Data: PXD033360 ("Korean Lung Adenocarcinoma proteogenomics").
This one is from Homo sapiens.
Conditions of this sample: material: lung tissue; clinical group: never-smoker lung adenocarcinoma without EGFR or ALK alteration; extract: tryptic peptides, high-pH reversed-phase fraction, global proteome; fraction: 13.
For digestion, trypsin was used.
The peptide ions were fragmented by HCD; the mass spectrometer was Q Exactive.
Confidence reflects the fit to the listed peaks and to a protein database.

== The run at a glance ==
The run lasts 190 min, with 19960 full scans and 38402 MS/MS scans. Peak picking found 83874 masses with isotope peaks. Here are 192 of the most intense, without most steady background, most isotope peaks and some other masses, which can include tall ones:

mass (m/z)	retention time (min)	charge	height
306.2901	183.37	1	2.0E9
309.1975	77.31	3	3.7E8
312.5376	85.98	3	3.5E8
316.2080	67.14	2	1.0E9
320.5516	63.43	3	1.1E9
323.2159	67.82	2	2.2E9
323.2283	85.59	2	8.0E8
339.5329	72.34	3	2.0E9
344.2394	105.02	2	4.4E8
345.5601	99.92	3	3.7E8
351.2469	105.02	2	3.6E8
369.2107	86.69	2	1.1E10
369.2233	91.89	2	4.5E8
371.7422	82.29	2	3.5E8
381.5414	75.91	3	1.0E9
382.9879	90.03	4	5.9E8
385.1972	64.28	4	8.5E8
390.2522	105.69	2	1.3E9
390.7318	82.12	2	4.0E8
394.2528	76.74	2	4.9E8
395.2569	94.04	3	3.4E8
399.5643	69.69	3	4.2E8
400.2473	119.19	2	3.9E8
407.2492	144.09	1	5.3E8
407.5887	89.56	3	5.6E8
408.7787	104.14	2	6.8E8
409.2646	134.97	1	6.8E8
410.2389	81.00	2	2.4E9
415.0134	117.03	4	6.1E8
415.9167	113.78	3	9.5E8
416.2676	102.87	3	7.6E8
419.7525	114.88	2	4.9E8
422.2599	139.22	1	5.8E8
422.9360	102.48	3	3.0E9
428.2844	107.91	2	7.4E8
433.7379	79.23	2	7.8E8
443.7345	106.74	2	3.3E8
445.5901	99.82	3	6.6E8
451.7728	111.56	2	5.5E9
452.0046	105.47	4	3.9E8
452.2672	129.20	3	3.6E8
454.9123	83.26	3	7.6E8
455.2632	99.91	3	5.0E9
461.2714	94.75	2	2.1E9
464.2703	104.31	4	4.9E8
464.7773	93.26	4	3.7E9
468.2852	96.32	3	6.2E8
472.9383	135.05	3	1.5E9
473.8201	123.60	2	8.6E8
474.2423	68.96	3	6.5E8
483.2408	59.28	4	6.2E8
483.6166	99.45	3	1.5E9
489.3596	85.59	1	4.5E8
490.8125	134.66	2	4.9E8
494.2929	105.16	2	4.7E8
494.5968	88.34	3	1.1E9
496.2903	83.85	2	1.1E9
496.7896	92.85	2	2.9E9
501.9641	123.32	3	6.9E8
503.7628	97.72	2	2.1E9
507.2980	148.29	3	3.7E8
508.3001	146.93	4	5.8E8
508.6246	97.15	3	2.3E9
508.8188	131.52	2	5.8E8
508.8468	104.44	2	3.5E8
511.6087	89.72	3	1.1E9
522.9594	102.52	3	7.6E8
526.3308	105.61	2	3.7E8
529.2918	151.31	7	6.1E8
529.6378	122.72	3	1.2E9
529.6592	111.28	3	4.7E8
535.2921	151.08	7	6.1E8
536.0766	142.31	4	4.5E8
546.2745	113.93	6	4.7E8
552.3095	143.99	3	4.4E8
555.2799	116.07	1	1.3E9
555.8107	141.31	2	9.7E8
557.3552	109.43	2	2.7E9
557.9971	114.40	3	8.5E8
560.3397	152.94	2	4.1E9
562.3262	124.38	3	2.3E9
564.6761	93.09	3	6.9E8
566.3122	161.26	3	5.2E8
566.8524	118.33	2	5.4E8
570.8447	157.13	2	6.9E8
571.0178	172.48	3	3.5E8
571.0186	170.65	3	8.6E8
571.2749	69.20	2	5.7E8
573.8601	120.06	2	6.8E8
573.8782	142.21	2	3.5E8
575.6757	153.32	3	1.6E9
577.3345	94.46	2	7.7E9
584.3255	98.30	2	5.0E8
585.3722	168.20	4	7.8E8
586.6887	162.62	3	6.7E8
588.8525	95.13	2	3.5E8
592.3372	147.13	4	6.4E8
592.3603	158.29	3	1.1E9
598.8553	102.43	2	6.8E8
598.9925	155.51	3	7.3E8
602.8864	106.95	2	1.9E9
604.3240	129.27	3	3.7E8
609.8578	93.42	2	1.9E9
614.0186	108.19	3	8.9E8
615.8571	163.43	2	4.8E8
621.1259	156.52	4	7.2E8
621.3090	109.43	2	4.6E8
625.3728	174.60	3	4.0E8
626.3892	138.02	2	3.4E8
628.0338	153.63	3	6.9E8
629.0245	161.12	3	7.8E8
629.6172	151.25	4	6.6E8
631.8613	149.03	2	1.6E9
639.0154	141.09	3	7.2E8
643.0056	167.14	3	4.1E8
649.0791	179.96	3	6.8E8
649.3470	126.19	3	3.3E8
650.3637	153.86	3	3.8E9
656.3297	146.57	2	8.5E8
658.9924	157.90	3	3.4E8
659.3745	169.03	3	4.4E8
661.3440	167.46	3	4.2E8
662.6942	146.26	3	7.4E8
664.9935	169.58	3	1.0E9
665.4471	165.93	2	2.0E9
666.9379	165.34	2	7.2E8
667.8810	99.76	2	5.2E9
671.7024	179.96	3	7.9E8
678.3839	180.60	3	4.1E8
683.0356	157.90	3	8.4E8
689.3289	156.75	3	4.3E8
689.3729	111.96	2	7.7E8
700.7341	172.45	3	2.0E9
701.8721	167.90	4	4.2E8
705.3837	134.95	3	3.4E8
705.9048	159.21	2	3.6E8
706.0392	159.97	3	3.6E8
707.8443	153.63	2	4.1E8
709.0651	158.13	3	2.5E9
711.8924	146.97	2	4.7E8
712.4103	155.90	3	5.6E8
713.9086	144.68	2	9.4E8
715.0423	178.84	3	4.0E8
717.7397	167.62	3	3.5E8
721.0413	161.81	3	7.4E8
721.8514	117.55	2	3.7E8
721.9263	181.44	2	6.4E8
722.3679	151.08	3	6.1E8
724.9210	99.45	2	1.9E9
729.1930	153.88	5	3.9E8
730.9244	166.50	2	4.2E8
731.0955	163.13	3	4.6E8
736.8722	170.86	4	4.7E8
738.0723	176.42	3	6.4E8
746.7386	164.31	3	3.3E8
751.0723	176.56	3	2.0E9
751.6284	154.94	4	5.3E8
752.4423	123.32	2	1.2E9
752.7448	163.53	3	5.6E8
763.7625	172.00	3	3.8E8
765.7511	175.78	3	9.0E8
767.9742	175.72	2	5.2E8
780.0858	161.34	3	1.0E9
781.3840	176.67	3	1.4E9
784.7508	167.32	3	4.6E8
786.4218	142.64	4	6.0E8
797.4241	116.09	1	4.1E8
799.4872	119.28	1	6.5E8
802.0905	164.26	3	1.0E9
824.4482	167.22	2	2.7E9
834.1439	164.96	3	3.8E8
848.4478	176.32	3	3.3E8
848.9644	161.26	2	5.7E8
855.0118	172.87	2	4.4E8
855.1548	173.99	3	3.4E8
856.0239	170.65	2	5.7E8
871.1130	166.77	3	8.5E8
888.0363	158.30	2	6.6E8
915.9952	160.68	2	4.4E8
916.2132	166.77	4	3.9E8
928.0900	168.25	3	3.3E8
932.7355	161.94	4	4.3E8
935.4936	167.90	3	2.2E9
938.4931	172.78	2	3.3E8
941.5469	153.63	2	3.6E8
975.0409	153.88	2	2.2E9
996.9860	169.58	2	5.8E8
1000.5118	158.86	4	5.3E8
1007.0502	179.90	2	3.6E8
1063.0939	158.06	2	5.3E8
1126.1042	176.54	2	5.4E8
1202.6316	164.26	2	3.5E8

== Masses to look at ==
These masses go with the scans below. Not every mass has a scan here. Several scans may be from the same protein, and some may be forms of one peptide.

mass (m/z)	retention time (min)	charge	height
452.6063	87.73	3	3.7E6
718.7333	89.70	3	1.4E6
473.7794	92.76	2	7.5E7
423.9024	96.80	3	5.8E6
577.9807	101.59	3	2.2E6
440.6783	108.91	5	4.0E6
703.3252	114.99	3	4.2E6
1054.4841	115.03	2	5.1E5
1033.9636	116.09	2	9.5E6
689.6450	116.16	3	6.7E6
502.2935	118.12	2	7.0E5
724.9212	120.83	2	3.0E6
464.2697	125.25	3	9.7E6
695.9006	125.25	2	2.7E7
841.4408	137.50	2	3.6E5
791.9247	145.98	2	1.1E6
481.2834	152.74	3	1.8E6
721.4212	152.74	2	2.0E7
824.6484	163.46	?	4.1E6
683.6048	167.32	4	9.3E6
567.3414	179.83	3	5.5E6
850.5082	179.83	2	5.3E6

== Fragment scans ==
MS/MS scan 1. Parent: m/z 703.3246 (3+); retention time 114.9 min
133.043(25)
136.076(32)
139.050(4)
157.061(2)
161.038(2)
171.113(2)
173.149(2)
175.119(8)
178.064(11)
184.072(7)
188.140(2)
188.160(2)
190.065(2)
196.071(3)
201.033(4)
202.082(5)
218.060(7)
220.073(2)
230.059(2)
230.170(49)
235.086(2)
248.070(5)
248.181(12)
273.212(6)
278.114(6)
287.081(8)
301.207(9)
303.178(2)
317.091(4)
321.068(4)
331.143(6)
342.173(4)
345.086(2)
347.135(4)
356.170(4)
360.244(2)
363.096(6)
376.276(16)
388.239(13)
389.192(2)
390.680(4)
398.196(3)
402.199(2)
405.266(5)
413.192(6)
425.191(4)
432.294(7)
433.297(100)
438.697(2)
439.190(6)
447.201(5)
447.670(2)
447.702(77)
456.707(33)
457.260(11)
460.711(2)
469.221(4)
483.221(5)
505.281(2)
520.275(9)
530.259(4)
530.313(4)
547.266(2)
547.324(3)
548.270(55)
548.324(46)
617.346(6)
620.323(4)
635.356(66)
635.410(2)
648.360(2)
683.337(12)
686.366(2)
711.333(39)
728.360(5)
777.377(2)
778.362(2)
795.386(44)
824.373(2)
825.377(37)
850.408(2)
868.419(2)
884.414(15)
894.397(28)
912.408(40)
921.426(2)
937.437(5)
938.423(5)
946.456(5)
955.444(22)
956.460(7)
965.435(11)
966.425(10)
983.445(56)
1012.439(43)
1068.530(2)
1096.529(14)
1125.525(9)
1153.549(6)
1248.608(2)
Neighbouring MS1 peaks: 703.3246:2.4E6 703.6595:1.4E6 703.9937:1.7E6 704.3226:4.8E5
Fragment ions:
ion	m/z
imm. C(cam)	133.043
imm. Y	136.076
internal-LG	171.113
internal-NS-H2O	184.072
internal-GC[+57.0215]-CO	190.065
internal-NS	202.082
internal-GC[+57.0215]	218.060
internal-SC[+57.0215]-CO	220.073
internal-SC[+57.0215]-H2O	230.059
cleaved tag	230.170
internal-SC[+57.0215]	248.070
a(1)	273.212
internal-YN	278.114
b(1)	301.207
internal-C[+57.0215]C[+57.0215]	321.068
internal-LGC[+57.0215]	331.143
internal-C[+57.0215]SD-H2O	345.086
a(2)	360.244
internal-C[+57.0215]SD	363.096
y(1)	376.276
b(2)	388.239
y(5)-H2O^2	389.192
y(5)^2	398.196
y(2)	433.297
a(3)	520.275
b(3)-H2O	530.259
y(3)-H2O	530.313
b(3)	548.270
y(3)	548.324
y(4)-H2O	617.346
y(4)	635.356
a(4)	683.337
b(4)	711.333
y(5)-H2O	777.377
y(5)-NH3	778.362
y(5)	795.386
b(5)	825.377
a(6)	884.414
b(6)-H2O	894.397
b(6)	912.408
a(7)	955.444
b(7)-H2O	965.435
b(7)-NH3	966.425
b(7)	983.445
y(7)	1012.439
a(8)	1068.530
b(8)	1096.529
y(8)	1125.525
b(9)	1153.549
Candidate peptides:
  [+229.1629]-ASC[+57.0215]YNSALGC[+57.0215]C[+57.0215]SDGK[+229.1629], secure

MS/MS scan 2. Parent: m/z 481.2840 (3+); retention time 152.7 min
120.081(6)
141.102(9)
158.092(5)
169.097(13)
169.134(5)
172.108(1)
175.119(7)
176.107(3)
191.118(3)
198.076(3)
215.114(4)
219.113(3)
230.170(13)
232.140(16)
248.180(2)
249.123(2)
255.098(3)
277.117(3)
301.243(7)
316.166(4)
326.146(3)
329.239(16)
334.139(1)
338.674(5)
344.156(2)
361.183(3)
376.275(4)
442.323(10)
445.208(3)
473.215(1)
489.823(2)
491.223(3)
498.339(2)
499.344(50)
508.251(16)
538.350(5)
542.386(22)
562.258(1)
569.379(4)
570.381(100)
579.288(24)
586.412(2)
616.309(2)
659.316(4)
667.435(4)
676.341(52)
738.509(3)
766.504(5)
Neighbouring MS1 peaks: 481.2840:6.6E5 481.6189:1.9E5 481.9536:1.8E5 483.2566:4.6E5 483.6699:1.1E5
Fragment ions:
ion	m/z
imm. F	120.081
internal-AP-CO	141.102
y(1)-NH3	158.092
internal-AP	169.097
y(1)	175.119
internal-AF-CO	191.118
y(2)-NH3	215.114
internal-AF	219.113
cleaved tag	230.170
y(2)	232.140
internal-FE-CO	249.123
internal-FE	277.117
a(1)	301.243
internal-PAF	316.166
b(1)	329.239
internal-FEG	334.139
y(6)^2	338.674
y(3)-NH3	344.156
y(3)	361.183
b(2)	442.323
internal-PAFE	445.208
y(4)-NH3	491.223
b(3)	499.344
y(4)	508.251
a(4)	542.386
y(5)-NH3	562.258
b(4)	570.381
y(5)	579.288
y(6)-NH3	659.316
b(5)	667.435
y(6)	676.341
a(6)	738.509
b(6)	766.504
Candidate peptides:
  [+229.1629]-VLGAPVPAFEGR, secure

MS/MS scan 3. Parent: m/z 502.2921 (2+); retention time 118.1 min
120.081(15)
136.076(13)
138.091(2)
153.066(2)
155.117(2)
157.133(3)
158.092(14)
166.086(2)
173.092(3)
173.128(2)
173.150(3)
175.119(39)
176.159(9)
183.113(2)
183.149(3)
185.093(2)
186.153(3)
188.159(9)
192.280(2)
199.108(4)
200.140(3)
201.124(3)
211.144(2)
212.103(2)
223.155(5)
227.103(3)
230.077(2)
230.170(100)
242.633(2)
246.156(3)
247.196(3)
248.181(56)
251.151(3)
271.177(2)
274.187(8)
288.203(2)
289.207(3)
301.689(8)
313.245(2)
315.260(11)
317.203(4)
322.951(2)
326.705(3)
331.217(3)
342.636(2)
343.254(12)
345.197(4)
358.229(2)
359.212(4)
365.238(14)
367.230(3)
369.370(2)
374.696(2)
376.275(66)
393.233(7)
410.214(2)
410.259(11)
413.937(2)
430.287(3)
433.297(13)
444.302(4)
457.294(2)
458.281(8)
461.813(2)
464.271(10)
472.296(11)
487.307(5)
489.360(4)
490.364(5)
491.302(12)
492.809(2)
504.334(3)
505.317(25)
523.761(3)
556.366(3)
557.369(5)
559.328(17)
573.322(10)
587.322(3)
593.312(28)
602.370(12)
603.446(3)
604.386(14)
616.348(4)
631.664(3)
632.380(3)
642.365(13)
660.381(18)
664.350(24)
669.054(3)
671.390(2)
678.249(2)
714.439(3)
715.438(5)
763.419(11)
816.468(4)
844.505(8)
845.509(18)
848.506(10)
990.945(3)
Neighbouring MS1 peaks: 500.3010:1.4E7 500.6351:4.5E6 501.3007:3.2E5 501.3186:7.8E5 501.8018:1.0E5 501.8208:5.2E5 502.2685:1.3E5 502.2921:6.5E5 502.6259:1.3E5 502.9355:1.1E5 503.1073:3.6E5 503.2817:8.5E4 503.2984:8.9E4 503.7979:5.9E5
Fragment ions: none
Candidate peptides: unidentified

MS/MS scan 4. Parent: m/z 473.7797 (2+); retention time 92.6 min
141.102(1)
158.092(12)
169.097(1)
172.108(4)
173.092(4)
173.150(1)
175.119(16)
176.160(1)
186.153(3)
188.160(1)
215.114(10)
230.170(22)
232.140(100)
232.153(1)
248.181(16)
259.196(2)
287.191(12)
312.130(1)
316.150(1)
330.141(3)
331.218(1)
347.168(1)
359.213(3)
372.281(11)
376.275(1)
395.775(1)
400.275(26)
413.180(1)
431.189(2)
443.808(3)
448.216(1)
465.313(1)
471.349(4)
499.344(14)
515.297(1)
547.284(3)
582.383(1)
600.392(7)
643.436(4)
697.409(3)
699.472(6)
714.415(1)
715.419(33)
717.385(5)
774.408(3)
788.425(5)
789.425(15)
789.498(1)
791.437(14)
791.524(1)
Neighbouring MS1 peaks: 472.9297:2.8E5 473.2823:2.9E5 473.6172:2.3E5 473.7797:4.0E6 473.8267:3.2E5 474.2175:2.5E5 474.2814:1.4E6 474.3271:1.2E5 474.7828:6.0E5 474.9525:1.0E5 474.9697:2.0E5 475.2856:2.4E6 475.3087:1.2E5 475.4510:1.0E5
Fragment ions:
ion	m/z
y(1)-NH3	158.092
y(1)	175.119
y(2)-NH3	215.114
cleaved tag	230.170
y(2)	232.140
a(1)	259.196
b(1)	287.191
internal-VTD	316.150
y(3)-NH3	330.141
y(3)	347.168
a(2)	372.281
b(2)	400.275
y(4)-NH3	431.189
y(4)	448.216
a(3)	471.349
b(3)	499.344
y(5)	547.284
b(4)-H2O	582.383
b(4)	600.392
b(5)-H2O	697.409
b(5)	715.419
Candidate peptides:
  [+229.1629]-GIVTDGR, secure

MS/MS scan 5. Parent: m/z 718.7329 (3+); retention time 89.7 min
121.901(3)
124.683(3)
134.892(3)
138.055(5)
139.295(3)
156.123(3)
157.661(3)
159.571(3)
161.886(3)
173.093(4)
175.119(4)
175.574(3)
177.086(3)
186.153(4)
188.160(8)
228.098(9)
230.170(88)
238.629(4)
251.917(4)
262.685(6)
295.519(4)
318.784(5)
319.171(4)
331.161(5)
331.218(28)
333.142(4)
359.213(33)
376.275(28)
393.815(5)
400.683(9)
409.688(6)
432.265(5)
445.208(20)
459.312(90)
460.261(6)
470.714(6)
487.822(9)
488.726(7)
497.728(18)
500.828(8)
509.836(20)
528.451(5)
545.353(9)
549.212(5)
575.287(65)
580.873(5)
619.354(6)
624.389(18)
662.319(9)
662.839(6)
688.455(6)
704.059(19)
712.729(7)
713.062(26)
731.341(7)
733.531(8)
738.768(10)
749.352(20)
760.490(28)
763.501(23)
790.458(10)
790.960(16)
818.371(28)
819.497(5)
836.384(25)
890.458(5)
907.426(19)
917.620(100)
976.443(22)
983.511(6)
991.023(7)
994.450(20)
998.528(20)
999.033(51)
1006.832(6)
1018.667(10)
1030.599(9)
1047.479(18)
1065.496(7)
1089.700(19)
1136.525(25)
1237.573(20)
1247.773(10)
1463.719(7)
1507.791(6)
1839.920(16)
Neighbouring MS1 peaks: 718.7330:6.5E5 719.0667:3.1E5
Fragment ions:
ion	m/z
internal-AT	173.093
cleaved tag	230.170
internal-SAAT	331.161
a(1)	331.218
internal-SSSA	333.142
b(1)	359.213
y(1)	376.275
a(2)	432.265
y(4)^2	459.312
b(2)	460.261
y(5)-H2O^2	500.828
y(5)^2	509.836
y(6)^2	545.353
b(3)	575.287
y(7)^2	580.873
y(8)^2	624.389
b(4)	662.319
prec-H2O^3	712.729
prec-NH3^3	713.062
b(5)-H2O	731.341
y(2)	733.531
b(5)	749.352
y(12)^2	790.458
y(12)^2 13C	790.960
b(6)-H2O	818.371
b(6)	836.384
b(7)	907.426
y(4)	917.620
b(8)-H2O	976.443
b(8)	994.450
y(5)	1018.667
b(9)-H2O	1047.479
b(9)	1065.496
y(6)	1089.700
b(10)	1136.525
b(11)	1237.573
y(8)	1247.773
Candidate peptides:
  [+229.1629]-ETDSSSASAATPSK[+229.1629]K[+229.1629], secure

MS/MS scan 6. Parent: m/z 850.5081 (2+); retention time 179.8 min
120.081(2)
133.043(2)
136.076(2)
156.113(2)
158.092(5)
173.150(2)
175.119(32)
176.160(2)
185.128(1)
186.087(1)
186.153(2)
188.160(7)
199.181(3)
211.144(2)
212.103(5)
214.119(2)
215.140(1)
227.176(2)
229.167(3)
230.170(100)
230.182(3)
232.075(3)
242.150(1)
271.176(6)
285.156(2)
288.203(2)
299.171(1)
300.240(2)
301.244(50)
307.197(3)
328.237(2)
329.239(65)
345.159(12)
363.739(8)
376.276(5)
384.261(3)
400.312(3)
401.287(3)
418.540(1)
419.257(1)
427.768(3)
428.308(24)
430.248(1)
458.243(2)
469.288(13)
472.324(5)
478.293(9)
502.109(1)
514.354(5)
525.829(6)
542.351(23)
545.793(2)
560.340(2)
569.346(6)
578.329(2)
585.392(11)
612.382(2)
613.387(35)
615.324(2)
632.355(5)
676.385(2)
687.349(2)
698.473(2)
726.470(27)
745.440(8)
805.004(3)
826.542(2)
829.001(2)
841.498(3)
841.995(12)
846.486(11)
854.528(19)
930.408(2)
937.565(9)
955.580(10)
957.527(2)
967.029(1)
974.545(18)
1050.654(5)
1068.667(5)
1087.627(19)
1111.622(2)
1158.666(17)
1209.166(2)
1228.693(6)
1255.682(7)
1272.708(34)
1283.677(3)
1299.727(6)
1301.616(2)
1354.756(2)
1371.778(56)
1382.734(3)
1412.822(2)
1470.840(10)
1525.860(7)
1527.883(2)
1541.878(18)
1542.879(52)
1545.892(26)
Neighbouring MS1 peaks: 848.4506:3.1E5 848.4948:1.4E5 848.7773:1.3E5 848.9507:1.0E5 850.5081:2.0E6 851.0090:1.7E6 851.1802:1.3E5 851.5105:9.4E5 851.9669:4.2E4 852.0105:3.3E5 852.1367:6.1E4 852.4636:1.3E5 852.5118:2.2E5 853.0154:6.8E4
Fragment ions:
ion	m/z
imm. C(cam)	133.043
y(1)-NH3	158.092
y(1)	175.119
internal-AL	185.128
internal-NA	186.087
internal-LI-CO	199.181
internal-VN	214.119
internal-TL	215.140
internal-LI	227.176
cleaved tag	230.170
internal-C[+57.0215]A	232.075
internal-LQ	242.150
y(2)-NH3	271.176
internal-VNA	285.156
y(2)	288.203
internal-NAL	299.171
a(1)	301.244
b(1)	329.239
internal-LC[+57.0215]A	345.159
y(3)-NH3	384.261
a(2)	400.312
y(3)	401.287
b(2)	428.308
internal-LC[+57.0215]AL	458.243
y(4)	472.324
a(3)	514.354
b(3)	542.351
a(4)	585.392
b(4)	613.387
y(5)-NH3	615.324
y(5)	632.355
a(5)	698.473
b(5)	726.470
y(6)	745.440
prec-H2O^2	841.498
prec-NH3^2	841.995
y(7)	846.486
b(6)	854.528
b(7)-H2O	937.565
b(7)	955.580
y(8)-NH3	957.527
y(8)	974.545
b(8)-H2O	1050.654
b(8)	1068.667
y(9)	1087.627
y(10)	1158.666
b(9)	1228.693
y(11)-NH3	1255.682
y(11)	1272.708
b(10)	1299.727
y(12)-NH3	1354.756
y(12)	1371.778
b(11)	1412.822
Candidate peptides:
  [+229.1629]-VVNALQTLC[+57.0215]ALIR, secure

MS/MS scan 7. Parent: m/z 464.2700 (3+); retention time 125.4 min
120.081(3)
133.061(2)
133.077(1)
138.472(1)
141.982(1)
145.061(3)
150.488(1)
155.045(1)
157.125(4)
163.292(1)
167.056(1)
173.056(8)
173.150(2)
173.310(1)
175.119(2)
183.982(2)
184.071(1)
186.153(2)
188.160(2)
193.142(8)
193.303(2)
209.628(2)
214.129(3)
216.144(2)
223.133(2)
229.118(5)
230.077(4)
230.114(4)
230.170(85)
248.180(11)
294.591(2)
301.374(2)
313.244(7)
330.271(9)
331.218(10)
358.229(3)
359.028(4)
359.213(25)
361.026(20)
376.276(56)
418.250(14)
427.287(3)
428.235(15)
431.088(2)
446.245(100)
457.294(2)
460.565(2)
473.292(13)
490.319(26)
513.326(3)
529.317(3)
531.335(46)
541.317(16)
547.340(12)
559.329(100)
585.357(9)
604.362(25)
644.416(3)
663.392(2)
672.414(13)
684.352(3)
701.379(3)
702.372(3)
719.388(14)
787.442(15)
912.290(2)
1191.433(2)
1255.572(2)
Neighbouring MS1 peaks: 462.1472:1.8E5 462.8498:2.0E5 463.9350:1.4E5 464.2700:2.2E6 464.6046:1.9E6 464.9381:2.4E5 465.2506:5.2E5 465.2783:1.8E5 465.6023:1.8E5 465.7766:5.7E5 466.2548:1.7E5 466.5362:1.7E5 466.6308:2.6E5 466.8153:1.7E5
Fragment ions:
ion	m/z
internal-DG-CO	145.061
internal-DG	173.056
internal-LD	229.118
internal-DGG	230.077
cleaved tag	230.170
a(1)	331.218
b(1)	359.213
y(1)	376.276
a(2)	418.250
b(2)-H2O	428.235
b(2)	446.245
y(2)-NH3	473.292
y(2)	490.319
a(3)	531.335
b(3)-H2O	541.317
y(3)	547.340
b(3)	559.329
y(4)	604.362
a(4)	644.416
b(4)	672.414
y(5)-H2O	701.379
y(5)	719.388
b(5)	787.442
Candidate peptides:
  [+229.1629]-ESLLDGGNK[+229.1629], secure

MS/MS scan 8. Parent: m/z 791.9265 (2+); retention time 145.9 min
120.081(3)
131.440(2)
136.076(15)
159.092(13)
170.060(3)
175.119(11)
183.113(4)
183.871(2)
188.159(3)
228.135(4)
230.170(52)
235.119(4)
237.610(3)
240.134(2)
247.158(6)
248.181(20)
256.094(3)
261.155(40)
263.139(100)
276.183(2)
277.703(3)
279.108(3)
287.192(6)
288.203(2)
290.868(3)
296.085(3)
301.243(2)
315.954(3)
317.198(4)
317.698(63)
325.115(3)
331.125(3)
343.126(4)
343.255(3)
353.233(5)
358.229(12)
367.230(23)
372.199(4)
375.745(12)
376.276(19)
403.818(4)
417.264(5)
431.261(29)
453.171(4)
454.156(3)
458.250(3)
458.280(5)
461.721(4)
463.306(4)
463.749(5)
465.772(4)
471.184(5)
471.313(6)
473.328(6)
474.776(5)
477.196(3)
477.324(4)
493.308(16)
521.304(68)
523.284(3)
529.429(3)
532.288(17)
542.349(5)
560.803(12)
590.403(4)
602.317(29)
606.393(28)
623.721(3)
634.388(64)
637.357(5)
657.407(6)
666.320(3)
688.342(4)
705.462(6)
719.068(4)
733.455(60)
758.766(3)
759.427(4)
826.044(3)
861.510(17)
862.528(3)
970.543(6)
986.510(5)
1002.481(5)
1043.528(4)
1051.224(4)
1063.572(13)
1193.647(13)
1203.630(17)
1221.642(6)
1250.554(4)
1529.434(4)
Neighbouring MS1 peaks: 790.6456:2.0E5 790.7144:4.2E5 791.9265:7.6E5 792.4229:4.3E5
Fragment ions: none
Candidate peptides: none found

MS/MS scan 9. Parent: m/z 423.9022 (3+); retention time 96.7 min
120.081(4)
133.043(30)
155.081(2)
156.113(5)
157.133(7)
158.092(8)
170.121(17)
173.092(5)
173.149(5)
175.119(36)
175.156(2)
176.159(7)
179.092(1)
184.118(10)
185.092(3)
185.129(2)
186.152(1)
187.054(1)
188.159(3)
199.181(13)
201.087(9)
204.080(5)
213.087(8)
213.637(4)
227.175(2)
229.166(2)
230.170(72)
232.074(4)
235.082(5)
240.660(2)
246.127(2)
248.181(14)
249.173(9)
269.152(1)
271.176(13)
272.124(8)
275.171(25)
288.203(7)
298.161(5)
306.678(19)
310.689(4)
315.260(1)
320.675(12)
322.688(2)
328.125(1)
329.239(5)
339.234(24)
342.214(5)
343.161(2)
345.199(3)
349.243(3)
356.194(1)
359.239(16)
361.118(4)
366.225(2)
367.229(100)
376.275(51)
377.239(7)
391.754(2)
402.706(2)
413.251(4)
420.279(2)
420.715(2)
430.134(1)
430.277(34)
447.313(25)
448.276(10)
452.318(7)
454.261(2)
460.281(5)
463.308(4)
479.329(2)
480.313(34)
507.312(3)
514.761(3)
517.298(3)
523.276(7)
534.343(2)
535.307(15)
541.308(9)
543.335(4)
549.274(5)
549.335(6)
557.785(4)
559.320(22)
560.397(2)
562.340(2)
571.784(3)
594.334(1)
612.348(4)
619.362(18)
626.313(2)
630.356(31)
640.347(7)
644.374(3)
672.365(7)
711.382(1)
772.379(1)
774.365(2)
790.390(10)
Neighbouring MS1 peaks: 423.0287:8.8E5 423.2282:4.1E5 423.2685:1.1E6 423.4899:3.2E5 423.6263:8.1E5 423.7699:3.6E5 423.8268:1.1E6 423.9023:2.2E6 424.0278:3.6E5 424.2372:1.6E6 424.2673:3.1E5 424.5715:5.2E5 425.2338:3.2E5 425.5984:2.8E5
Fragment ions:
ion	m/z
imm. C(cam)	133.043
internal-AL-CO	157.133
y(1)-NH3	158.092
internal-AE-CO	173.092
y(1)	175.119
b(1)^2	184.118
internal-AL	185.129
internal-AE	201.087
internal-C[+57.0215]A-CO	204.080
cleaved tag	230.170
internal-C[+57.0215]A	232.074
b(2)^2	240.660
y(2)-NH3	271.176
internal-AEA	272.124
y(2)	288.203
y(6)-H2O^2	306.678
b(3)^2	320.675
a(1)	339.234
y(3)-NH3	342.214
internal-AEAA	343.161
b(4)^2	356.194
y(3)	359.239
internal-C[+57.0215]AE	361.118
b(1)	367.229
y(4)-NH3	413.251
b(5)^2	420.715
y(4)	430.277
a(2)	452.318
b(2)	480.313
y(5)-H2O	541.308
y(5)	559.320
a(3)	612.348
y(6)	630.356
b(3)	640.347
b(4)	711.382
y(7)-H2O	772.379
y(7)	790.390
Candidate peptides:
  [+229.1629]-HLC[+57.0215]AEAALR, secure

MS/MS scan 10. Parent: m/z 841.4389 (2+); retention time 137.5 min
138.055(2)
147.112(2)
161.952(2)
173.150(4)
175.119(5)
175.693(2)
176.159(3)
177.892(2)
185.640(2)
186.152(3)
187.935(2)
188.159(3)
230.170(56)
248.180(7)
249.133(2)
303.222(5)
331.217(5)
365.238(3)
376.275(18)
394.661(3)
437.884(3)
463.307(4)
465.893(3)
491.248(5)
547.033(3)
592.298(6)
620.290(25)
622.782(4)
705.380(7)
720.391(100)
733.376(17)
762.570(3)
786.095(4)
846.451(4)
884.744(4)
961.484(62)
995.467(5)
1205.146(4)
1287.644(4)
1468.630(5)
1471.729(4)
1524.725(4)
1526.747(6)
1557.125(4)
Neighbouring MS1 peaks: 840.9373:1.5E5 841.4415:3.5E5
Fragment ions:
ion	m/z
cleaved tag	230.170
a(1)	303.222
b(1)	331.217
y(1)	376.275
y(2)	463.307
b(2)	491.248
a(3)	592.298
b(3)	620.290
a(4)	705.380
y(4)	720.391
b(4)	733.376
b(5)	846.451
b(6)	961.484
Candidate peptides:
  [+229.1629]-TC[+57.0215]ELLDPC[+57.0215]SK[+229.1629] with an M+1 precursor, secure

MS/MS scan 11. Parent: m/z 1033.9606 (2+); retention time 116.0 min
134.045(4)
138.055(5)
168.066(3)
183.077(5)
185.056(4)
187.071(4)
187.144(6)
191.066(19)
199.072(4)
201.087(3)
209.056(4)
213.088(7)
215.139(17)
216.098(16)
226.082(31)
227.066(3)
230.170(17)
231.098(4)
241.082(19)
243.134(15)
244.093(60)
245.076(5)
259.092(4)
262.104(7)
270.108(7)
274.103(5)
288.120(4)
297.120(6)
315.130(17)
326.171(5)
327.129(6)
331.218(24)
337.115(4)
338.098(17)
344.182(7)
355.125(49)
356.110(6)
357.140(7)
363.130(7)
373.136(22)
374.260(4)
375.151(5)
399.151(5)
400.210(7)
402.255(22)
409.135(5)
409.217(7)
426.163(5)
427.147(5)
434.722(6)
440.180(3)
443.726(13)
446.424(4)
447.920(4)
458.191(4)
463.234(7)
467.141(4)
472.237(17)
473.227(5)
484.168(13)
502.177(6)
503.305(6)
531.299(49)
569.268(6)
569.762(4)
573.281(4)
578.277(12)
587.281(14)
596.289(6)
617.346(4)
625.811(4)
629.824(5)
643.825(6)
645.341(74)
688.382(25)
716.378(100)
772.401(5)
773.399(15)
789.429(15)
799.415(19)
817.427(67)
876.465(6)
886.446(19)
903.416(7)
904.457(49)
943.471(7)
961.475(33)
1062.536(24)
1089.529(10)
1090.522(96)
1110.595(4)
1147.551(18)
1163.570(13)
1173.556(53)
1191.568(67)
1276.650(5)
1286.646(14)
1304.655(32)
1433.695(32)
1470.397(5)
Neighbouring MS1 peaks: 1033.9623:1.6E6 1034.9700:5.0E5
Fragment ions:
ion	m/z
y(1)	134.045
internal-AE-H2O	183.077
internal-GE	187.071
internal-TL-CO	187.144
y(2)	191.066
internal-AE	201.087
internal-ET-H2O	213.088
internal-TL	215.139
cleaved tag	230.170
internal-ET	231.098
internal-EE-H2O	241.082
internal-LE	243.134
y(3)-H2O	244.093
internal-EE	259.092
y(3)	262.104
internal-GET-H2O	270.108
internal-SGE	274.103
internal-GET	288.120
internal-AEN-H2O	297.120
internal-AEN	315.130
internal-ETL-H2O	326.171
b(1)	331.218
internal-ETL	344.182
y(4)-H2O	373.136
a(2)	374.260
internal-TSGE	375.151
b(2)	402.255
internal-ETLE	473.227
internal-EENE	502.177
a(3)	503.305
b(3)	531.299
a(4)	617.346
b(4)	645.341
a(5)	688.382
b(5)	716.378
a(6)	789.429
b(6)-H2O	799.415
b(6)	817.427
a(7)	876.465
b(7)-H2O	886.446
b(7)	904.457
b(8)-H2O	943.471
b(8)	961.475
b(9)	1090.522
a(10)	1163.570
b(10)-H2O	1173.556
b(10)	1191.568
b(11)-H2O	1286.646
b(11)	1304.655
b(12)	1433.695
Candidate peptides:
  [+229.1629]-TAENATSGETLEENEAGD, secure

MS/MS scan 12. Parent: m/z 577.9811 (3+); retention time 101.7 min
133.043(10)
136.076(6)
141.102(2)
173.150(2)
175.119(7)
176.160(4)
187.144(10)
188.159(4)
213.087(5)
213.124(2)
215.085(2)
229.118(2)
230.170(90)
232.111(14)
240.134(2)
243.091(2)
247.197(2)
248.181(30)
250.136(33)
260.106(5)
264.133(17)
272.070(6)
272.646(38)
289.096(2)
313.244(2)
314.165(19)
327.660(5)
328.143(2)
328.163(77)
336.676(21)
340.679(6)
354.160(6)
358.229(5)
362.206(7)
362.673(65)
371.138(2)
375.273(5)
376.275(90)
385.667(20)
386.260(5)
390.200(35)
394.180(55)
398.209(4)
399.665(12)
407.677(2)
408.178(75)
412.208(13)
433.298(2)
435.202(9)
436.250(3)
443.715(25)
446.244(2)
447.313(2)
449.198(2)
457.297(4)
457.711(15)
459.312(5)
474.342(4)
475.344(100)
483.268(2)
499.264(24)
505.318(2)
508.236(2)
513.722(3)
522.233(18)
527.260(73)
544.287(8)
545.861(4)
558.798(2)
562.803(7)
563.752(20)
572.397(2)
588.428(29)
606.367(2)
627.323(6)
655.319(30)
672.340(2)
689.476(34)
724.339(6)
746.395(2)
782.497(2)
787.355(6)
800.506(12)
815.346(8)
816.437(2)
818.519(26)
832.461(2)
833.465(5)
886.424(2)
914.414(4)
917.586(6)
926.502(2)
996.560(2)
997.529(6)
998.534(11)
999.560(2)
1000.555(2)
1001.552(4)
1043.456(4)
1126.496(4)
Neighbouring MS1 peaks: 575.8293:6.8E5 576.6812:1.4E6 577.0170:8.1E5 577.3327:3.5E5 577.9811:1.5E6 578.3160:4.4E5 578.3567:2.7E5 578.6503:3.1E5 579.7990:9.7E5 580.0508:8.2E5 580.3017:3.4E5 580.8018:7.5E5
Fragment ions:
ion	m/z
imm. C(cam)	133.043
internal-VE	229.118
cleaved tag	230.170
internal-C[+57.0215]V-CO	232.111
internal-C[+57.0215]V	260.106
b(2)^2	264.133
internal-QC[+57.0215]	289.096
b(3)^2	328.163
a(1)	362.206
y(1)	376.275
b(1)	390.200
b(4)-NH3^2	399.665
b(4)^2	408.178
b(5)-NH3^2	449.198
b(5)^2	457.711
y(2)	475.344
a(2)	499.264
b(6)-NH3^2	513.722
b(6)^2	522.233
b(2)	527.260
b(7)-H2O^2	563.752
y(3)	588.428
a(3)	627.323
b(3)	655.319
y(4)	689.476
a(4)	787.355
y(5)-H2O	800.506
b(4)	815.346
y(5)	818.519
a(5)	886.424
b(5)	914.414
y(6)	917.586
b(6)	1043.456
b(7)-H2O	1126.496
Candidate peptides:
  [+229.1629]-C[+57.0215]HQC[+57.0215]VETIVK[+229.1629], secure

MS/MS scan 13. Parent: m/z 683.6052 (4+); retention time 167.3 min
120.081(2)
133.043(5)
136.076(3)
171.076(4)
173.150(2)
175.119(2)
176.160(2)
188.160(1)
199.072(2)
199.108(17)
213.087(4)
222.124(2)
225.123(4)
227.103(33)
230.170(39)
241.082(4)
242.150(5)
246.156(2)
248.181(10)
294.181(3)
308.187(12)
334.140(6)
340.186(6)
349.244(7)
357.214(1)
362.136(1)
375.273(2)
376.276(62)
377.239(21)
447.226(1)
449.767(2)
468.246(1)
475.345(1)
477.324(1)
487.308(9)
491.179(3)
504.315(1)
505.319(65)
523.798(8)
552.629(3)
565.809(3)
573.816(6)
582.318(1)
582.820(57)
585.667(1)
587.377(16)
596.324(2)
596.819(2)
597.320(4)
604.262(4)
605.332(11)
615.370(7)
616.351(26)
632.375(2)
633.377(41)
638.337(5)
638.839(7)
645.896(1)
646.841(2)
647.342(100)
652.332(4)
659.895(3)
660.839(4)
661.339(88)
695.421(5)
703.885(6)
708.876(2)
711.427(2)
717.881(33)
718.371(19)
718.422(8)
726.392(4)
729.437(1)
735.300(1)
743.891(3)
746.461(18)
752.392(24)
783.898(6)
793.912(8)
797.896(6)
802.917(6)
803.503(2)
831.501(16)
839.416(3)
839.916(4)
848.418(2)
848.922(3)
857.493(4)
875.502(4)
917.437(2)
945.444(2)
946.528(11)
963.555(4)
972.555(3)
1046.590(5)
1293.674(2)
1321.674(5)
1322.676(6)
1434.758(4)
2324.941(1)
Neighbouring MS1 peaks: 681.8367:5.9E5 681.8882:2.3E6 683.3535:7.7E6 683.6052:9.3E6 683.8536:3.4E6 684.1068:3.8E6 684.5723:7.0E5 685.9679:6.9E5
Fragment ions:
ion	m/z
imm. F	120.081
imm. C(cam)	133.043
imm. Y	136.076
cleaved tag	230.170
y(3)-H2O^2	308.187
internal-PEL	340.186
a(1)	349.244
y(1)	376.276
b(1)	377.239
internal-PELQ	468.246
y(2)-H2O	487.308
y(2)	505.319
b(3)	587.377
y(3)-H2O	615.370
y(3)-NH3	616.351
y(3)	633.377
b(4)	718.422
y(4)-NH3	729.437
y(4)	746.461
a(5)	803.503
b(5)	831.501
y(5)-H2O	857.493
y(5)	875.502
b(6)	946.528
y(6)	972.555
b(9)-CH4SO	1321.674
b(9)-CH4SO 13C	1322.676
b(10)-CH4SO	1434.758
Candidate peptides:
  [+229.1629]-FPLMLDM[+15.9949]YELC[+57.0215]TPELQEK[+229.1629], probable

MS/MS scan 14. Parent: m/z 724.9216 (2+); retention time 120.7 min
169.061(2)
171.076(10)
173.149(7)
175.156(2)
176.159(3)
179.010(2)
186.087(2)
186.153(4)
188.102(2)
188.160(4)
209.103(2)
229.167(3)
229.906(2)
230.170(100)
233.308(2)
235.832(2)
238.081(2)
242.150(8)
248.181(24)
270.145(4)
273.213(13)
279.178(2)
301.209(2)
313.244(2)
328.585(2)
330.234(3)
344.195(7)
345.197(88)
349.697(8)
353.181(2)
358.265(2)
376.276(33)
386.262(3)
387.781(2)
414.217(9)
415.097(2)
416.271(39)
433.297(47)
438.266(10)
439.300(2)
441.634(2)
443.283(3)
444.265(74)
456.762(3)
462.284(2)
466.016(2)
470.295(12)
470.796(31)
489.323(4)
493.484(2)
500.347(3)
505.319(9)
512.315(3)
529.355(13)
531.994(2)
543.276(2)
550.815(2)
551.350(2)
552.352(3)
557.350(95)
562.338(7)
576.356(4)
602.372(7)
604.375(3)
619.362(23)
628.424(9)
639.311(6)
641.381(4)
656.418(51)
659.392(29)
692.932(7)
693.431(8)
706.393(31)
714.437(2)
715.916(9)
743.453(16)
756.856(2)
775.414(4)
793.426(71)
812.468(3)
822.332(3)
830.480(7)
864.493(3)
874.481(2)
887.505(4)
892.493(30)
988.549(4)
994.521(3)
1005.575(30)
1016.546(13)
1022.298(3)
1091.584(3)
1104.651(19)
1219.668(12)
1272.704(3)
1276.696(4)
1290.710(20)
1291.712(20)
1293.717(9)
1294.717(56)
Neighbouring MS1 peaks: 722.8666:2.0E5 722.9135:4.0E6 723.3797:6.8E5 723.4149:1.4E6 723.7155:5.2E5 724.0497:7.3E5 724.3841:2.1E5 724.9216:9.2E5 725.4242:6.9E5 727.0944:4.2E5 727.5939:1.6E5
Fragment ions:
ion	m/z
cleaved tag	230.170
b(1)	345.197
y(1)-H2O	358.265
y(1)	376.276
a(2)	416.271
y(2)	433.297
b(2)	444.265
a(3)	529.355
b(3)	557.350
y(3)	562.338
y(4)	619.362
a(4)	628.424
b(4)	656.418
y(5)	706.393
prec-H2O^2	715.916
b(5)	743.453
y(6)-H2O	775.414
y(6)	793.426
b(6)-H2O	812.468
b(6)	830.480
y(7)-H2O	874.481
b(7)	887.505
y(7)	892.493
y(8)-NH3	988.549
y(8)	1005.575
b(8)	1016.546
y(9)	1104.651
Candidate peptides:
  [+229.1629]-DVLVSSGEGK[+229.1629], secure

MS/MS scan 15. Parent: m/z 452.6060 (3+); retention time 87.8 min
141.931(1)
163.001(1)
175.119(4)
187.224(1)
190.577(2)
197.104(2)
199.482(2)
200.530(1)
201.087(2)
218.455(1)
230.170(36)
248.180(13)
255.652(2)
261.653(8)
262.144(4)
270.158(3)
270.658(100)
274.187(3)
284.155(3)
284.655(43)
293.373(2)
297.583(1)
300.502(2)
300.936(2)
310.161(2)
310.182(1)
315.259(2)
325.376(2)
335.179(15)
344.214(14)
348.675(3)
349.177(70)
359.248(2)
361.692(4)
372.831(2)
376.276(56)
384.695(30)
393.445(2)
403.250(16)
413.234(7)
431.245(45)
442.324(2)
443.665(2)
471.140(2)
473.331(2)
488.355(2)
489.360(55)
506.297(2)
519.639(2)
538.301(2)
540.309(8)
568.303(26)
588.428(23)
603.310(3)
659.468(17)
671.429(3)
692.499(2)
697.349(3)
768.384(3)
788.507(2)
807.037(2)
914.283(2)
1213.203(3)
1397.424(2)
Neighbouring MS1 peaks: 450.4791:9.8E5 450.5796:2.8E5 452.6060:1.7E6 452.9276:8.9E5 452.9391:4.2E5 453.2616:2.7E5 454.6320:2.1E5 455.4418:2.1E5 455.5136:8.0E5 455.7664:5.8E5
Fragment ions:
ion	m/z
internal-EA	201.087
cleaved tag	230.170
b(3)^2	284.655
b(1)	344.214
b(4)^2	349.177
y(1)-NH3	359.248
y(1)	376.276
b(5)^2	384.695
a(2)	403.250
b(2)-H2O	413.234
b(2)	431.245
y(2)	489.360
a(3)	540.309
b(3)	568.303
y(3)	588.428
y(4)	659.468
b(4)	697.349
b(5)	768.384
y(5)	788.507
Candidate peptides:
  [+229.1629]-NSHEAVLK[+229.1629], secure

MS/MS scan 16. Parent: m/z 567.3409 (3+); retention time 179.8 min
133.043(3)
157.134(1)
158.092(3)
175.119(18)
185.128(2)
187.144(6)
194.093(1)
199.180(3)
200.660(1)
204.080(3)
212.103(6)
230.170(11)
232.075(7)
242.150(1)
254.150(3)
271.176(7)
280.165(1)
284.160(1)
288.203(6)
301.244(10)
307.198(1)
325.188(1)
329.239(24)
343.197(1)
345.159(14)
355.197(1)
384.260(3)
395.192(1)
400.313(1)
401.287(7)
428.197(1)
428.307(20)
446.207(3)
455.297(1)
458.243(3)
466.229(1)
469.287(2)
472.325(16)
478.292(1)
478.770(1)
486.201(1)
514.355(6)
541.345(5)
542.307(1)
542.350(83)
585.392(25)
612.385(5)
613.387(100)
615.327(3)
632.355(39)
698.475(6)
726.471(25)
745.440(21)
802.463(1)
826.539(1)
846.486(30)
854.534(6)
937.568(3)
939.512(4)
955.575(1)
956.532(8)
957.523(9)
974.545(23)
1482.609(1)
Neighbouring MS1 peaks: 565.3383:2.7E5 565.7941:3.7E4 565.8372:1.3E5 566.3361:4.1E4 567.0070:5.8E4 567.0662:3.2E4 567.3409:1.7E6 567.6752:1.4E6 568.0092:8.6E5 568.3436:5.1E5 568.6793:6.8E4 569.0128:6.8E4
Same neutral mass as scan 6, at another charge and at about the same time. The peaks in common include that scan's y(1), y(2), y(3), y(4), y(5), y(6), y(7) and y(8).
Fragment ions:
ion	m/z
imm. C(cam)	133.043
internal-AL-CO	157.134
y(1)-NH3	158.092
y(1)	175.119
internal-AL	185.128
internal-C[+57.0215]A-CO	204.080
cleaved tag	230.170
internal-C[+57.0215]A	232.075
internal-LQ	242.150
y(2)-NH3	271.176
y(2)	288.203
a(1)	301.244
internal-LQT-H2O	325.188
b(1)	329.239
internal-LQT	343.197
internal-LC[+57.0215]A	345.159
y(3)-NH3	384.260
a(2)	400.313
y(3)	401.287
b(2)	428.307
internal-TLC[+57.0215]A	446.207
y(4)-NH3	455.297
internal-LC[+57.0215]AL	458.243
y(4)	472.325
y(8)-H2O^2	478.770
a(3)	514.355
b(3)	542.350
a(4)	585.392
b(4)	613.387
y(5)-NH3	615.327
y(5)	632.355
a(5)	698.475
b(5)	726.471
y(6)	745.440
a(6)	826.539
y(7)	846.486
b(6)	854.534
b(7)-H2O	937.568
b(7)	955.575
y(8)-H2O	956.532
y(8)-NH3	957.523
y(8)	974.545
Candidate peptides:
  [+229.1629]-VVNALQTLC[+57.0215]ALIR, secure

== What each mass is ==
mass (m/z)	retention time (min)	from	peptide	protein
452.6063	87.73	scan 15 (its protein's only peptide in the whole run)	[+229.1629]-NSHEAVLK[+229.1629]	FER (rests on one peptide)
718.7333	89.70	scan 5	[+229.1629]-ETDSSSASAATPSK[+229.1629]K[+229.1629]	USP14
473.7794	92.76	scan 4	[+229.1629]-GIVTDGR	AGRN
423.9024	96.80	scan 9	[+229.1629]-HLC[+57.0215]AEAALR	PA2G4
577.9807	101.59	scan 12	[+229.1629]-C[+57.0215]HQC[+57.0215]VETIVK[+229.1629]	ANKHD1
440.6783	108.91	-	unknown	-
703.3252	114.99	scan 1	[+229.1629]-ASC[+57.0215]YNSALGC[+57.0215]C[+57.0215]SDGK[+229.1629]	AGRN
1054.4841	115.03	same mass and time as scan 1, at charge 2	[+229.1629]-ASC[+57.0215]YNSALGC[+57.0215]C[+57.0215]SDGK[+229.1629]	AGRN
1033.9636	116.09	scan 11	[+229.1629]-TAENATSGETLEENEAGD	PA2G4
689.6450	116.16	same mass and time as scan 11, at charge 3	[+229.1629]-TAENATSGETLEENEAGD	PA2G4
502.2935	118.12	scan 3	unknown	-
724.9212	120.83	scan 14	[+229.1629]-DVLVSSGEGK[+229.1629]	PA2G4
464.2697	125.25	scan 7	[+229.1629]-ESLLDGGNK[+229.1629]	AGRN
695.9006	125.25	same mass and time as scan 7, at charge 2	[+229.1629]-ESLLDGGNK[+229.1629]	AGRN
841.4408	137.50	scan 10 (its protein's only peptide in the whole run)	[+229.1629]-TC[+57.0215]ELLDPC[+57.0215]SK[+229.1629] with an M+1 precursor	STAB1 (rests on one peptide)
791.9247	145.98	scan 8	unknown	-
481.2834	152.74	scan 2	[+229.1629]-VLGAPVPAFEGR	AGRN
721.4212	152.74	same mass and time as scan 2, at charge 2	[+229.1629]-VLGAPVPAFEGR	AGRN
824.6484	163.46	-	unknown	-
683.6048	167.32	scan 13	[+229.1629]-FPLMLDM[+15.9949]YELC[+57.0215]TPELQEK[+229.1629]	USP14
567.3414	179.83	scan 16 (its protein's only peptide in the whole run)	[+229.1629]-VVNALQTLC[+57.0215]ALIR	ARMH3 (rests on one peptide)
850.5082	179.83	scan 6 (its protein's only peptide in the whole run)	[+229.1629]-VVNALQTLC[+57.0215]ALIR	ARMH3 (rests on one peptide)

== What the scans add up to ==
- Scans 1, 2, 4 and 7: 4 peptides of Agrin (AGRN, O00468). These scans cover residues 83-91, 835-841, 1103-1117 and 1369-1380 of its 2068 residues.
- Scans 5 and 13: 2 peptides of Ubiquitin carboxyl-terminal hydrolase 14 (USP14, P54578). These scans cover residues 225-239 and 349-366 of its 494 residues.
- Scans 9, 11 and 14: 3 peptides of Proliferation-associated protein 2G4 (PA2G4, Q9UQ80). These scans cover residues 147-155, 227-236 and 377-394 of its 394 residues.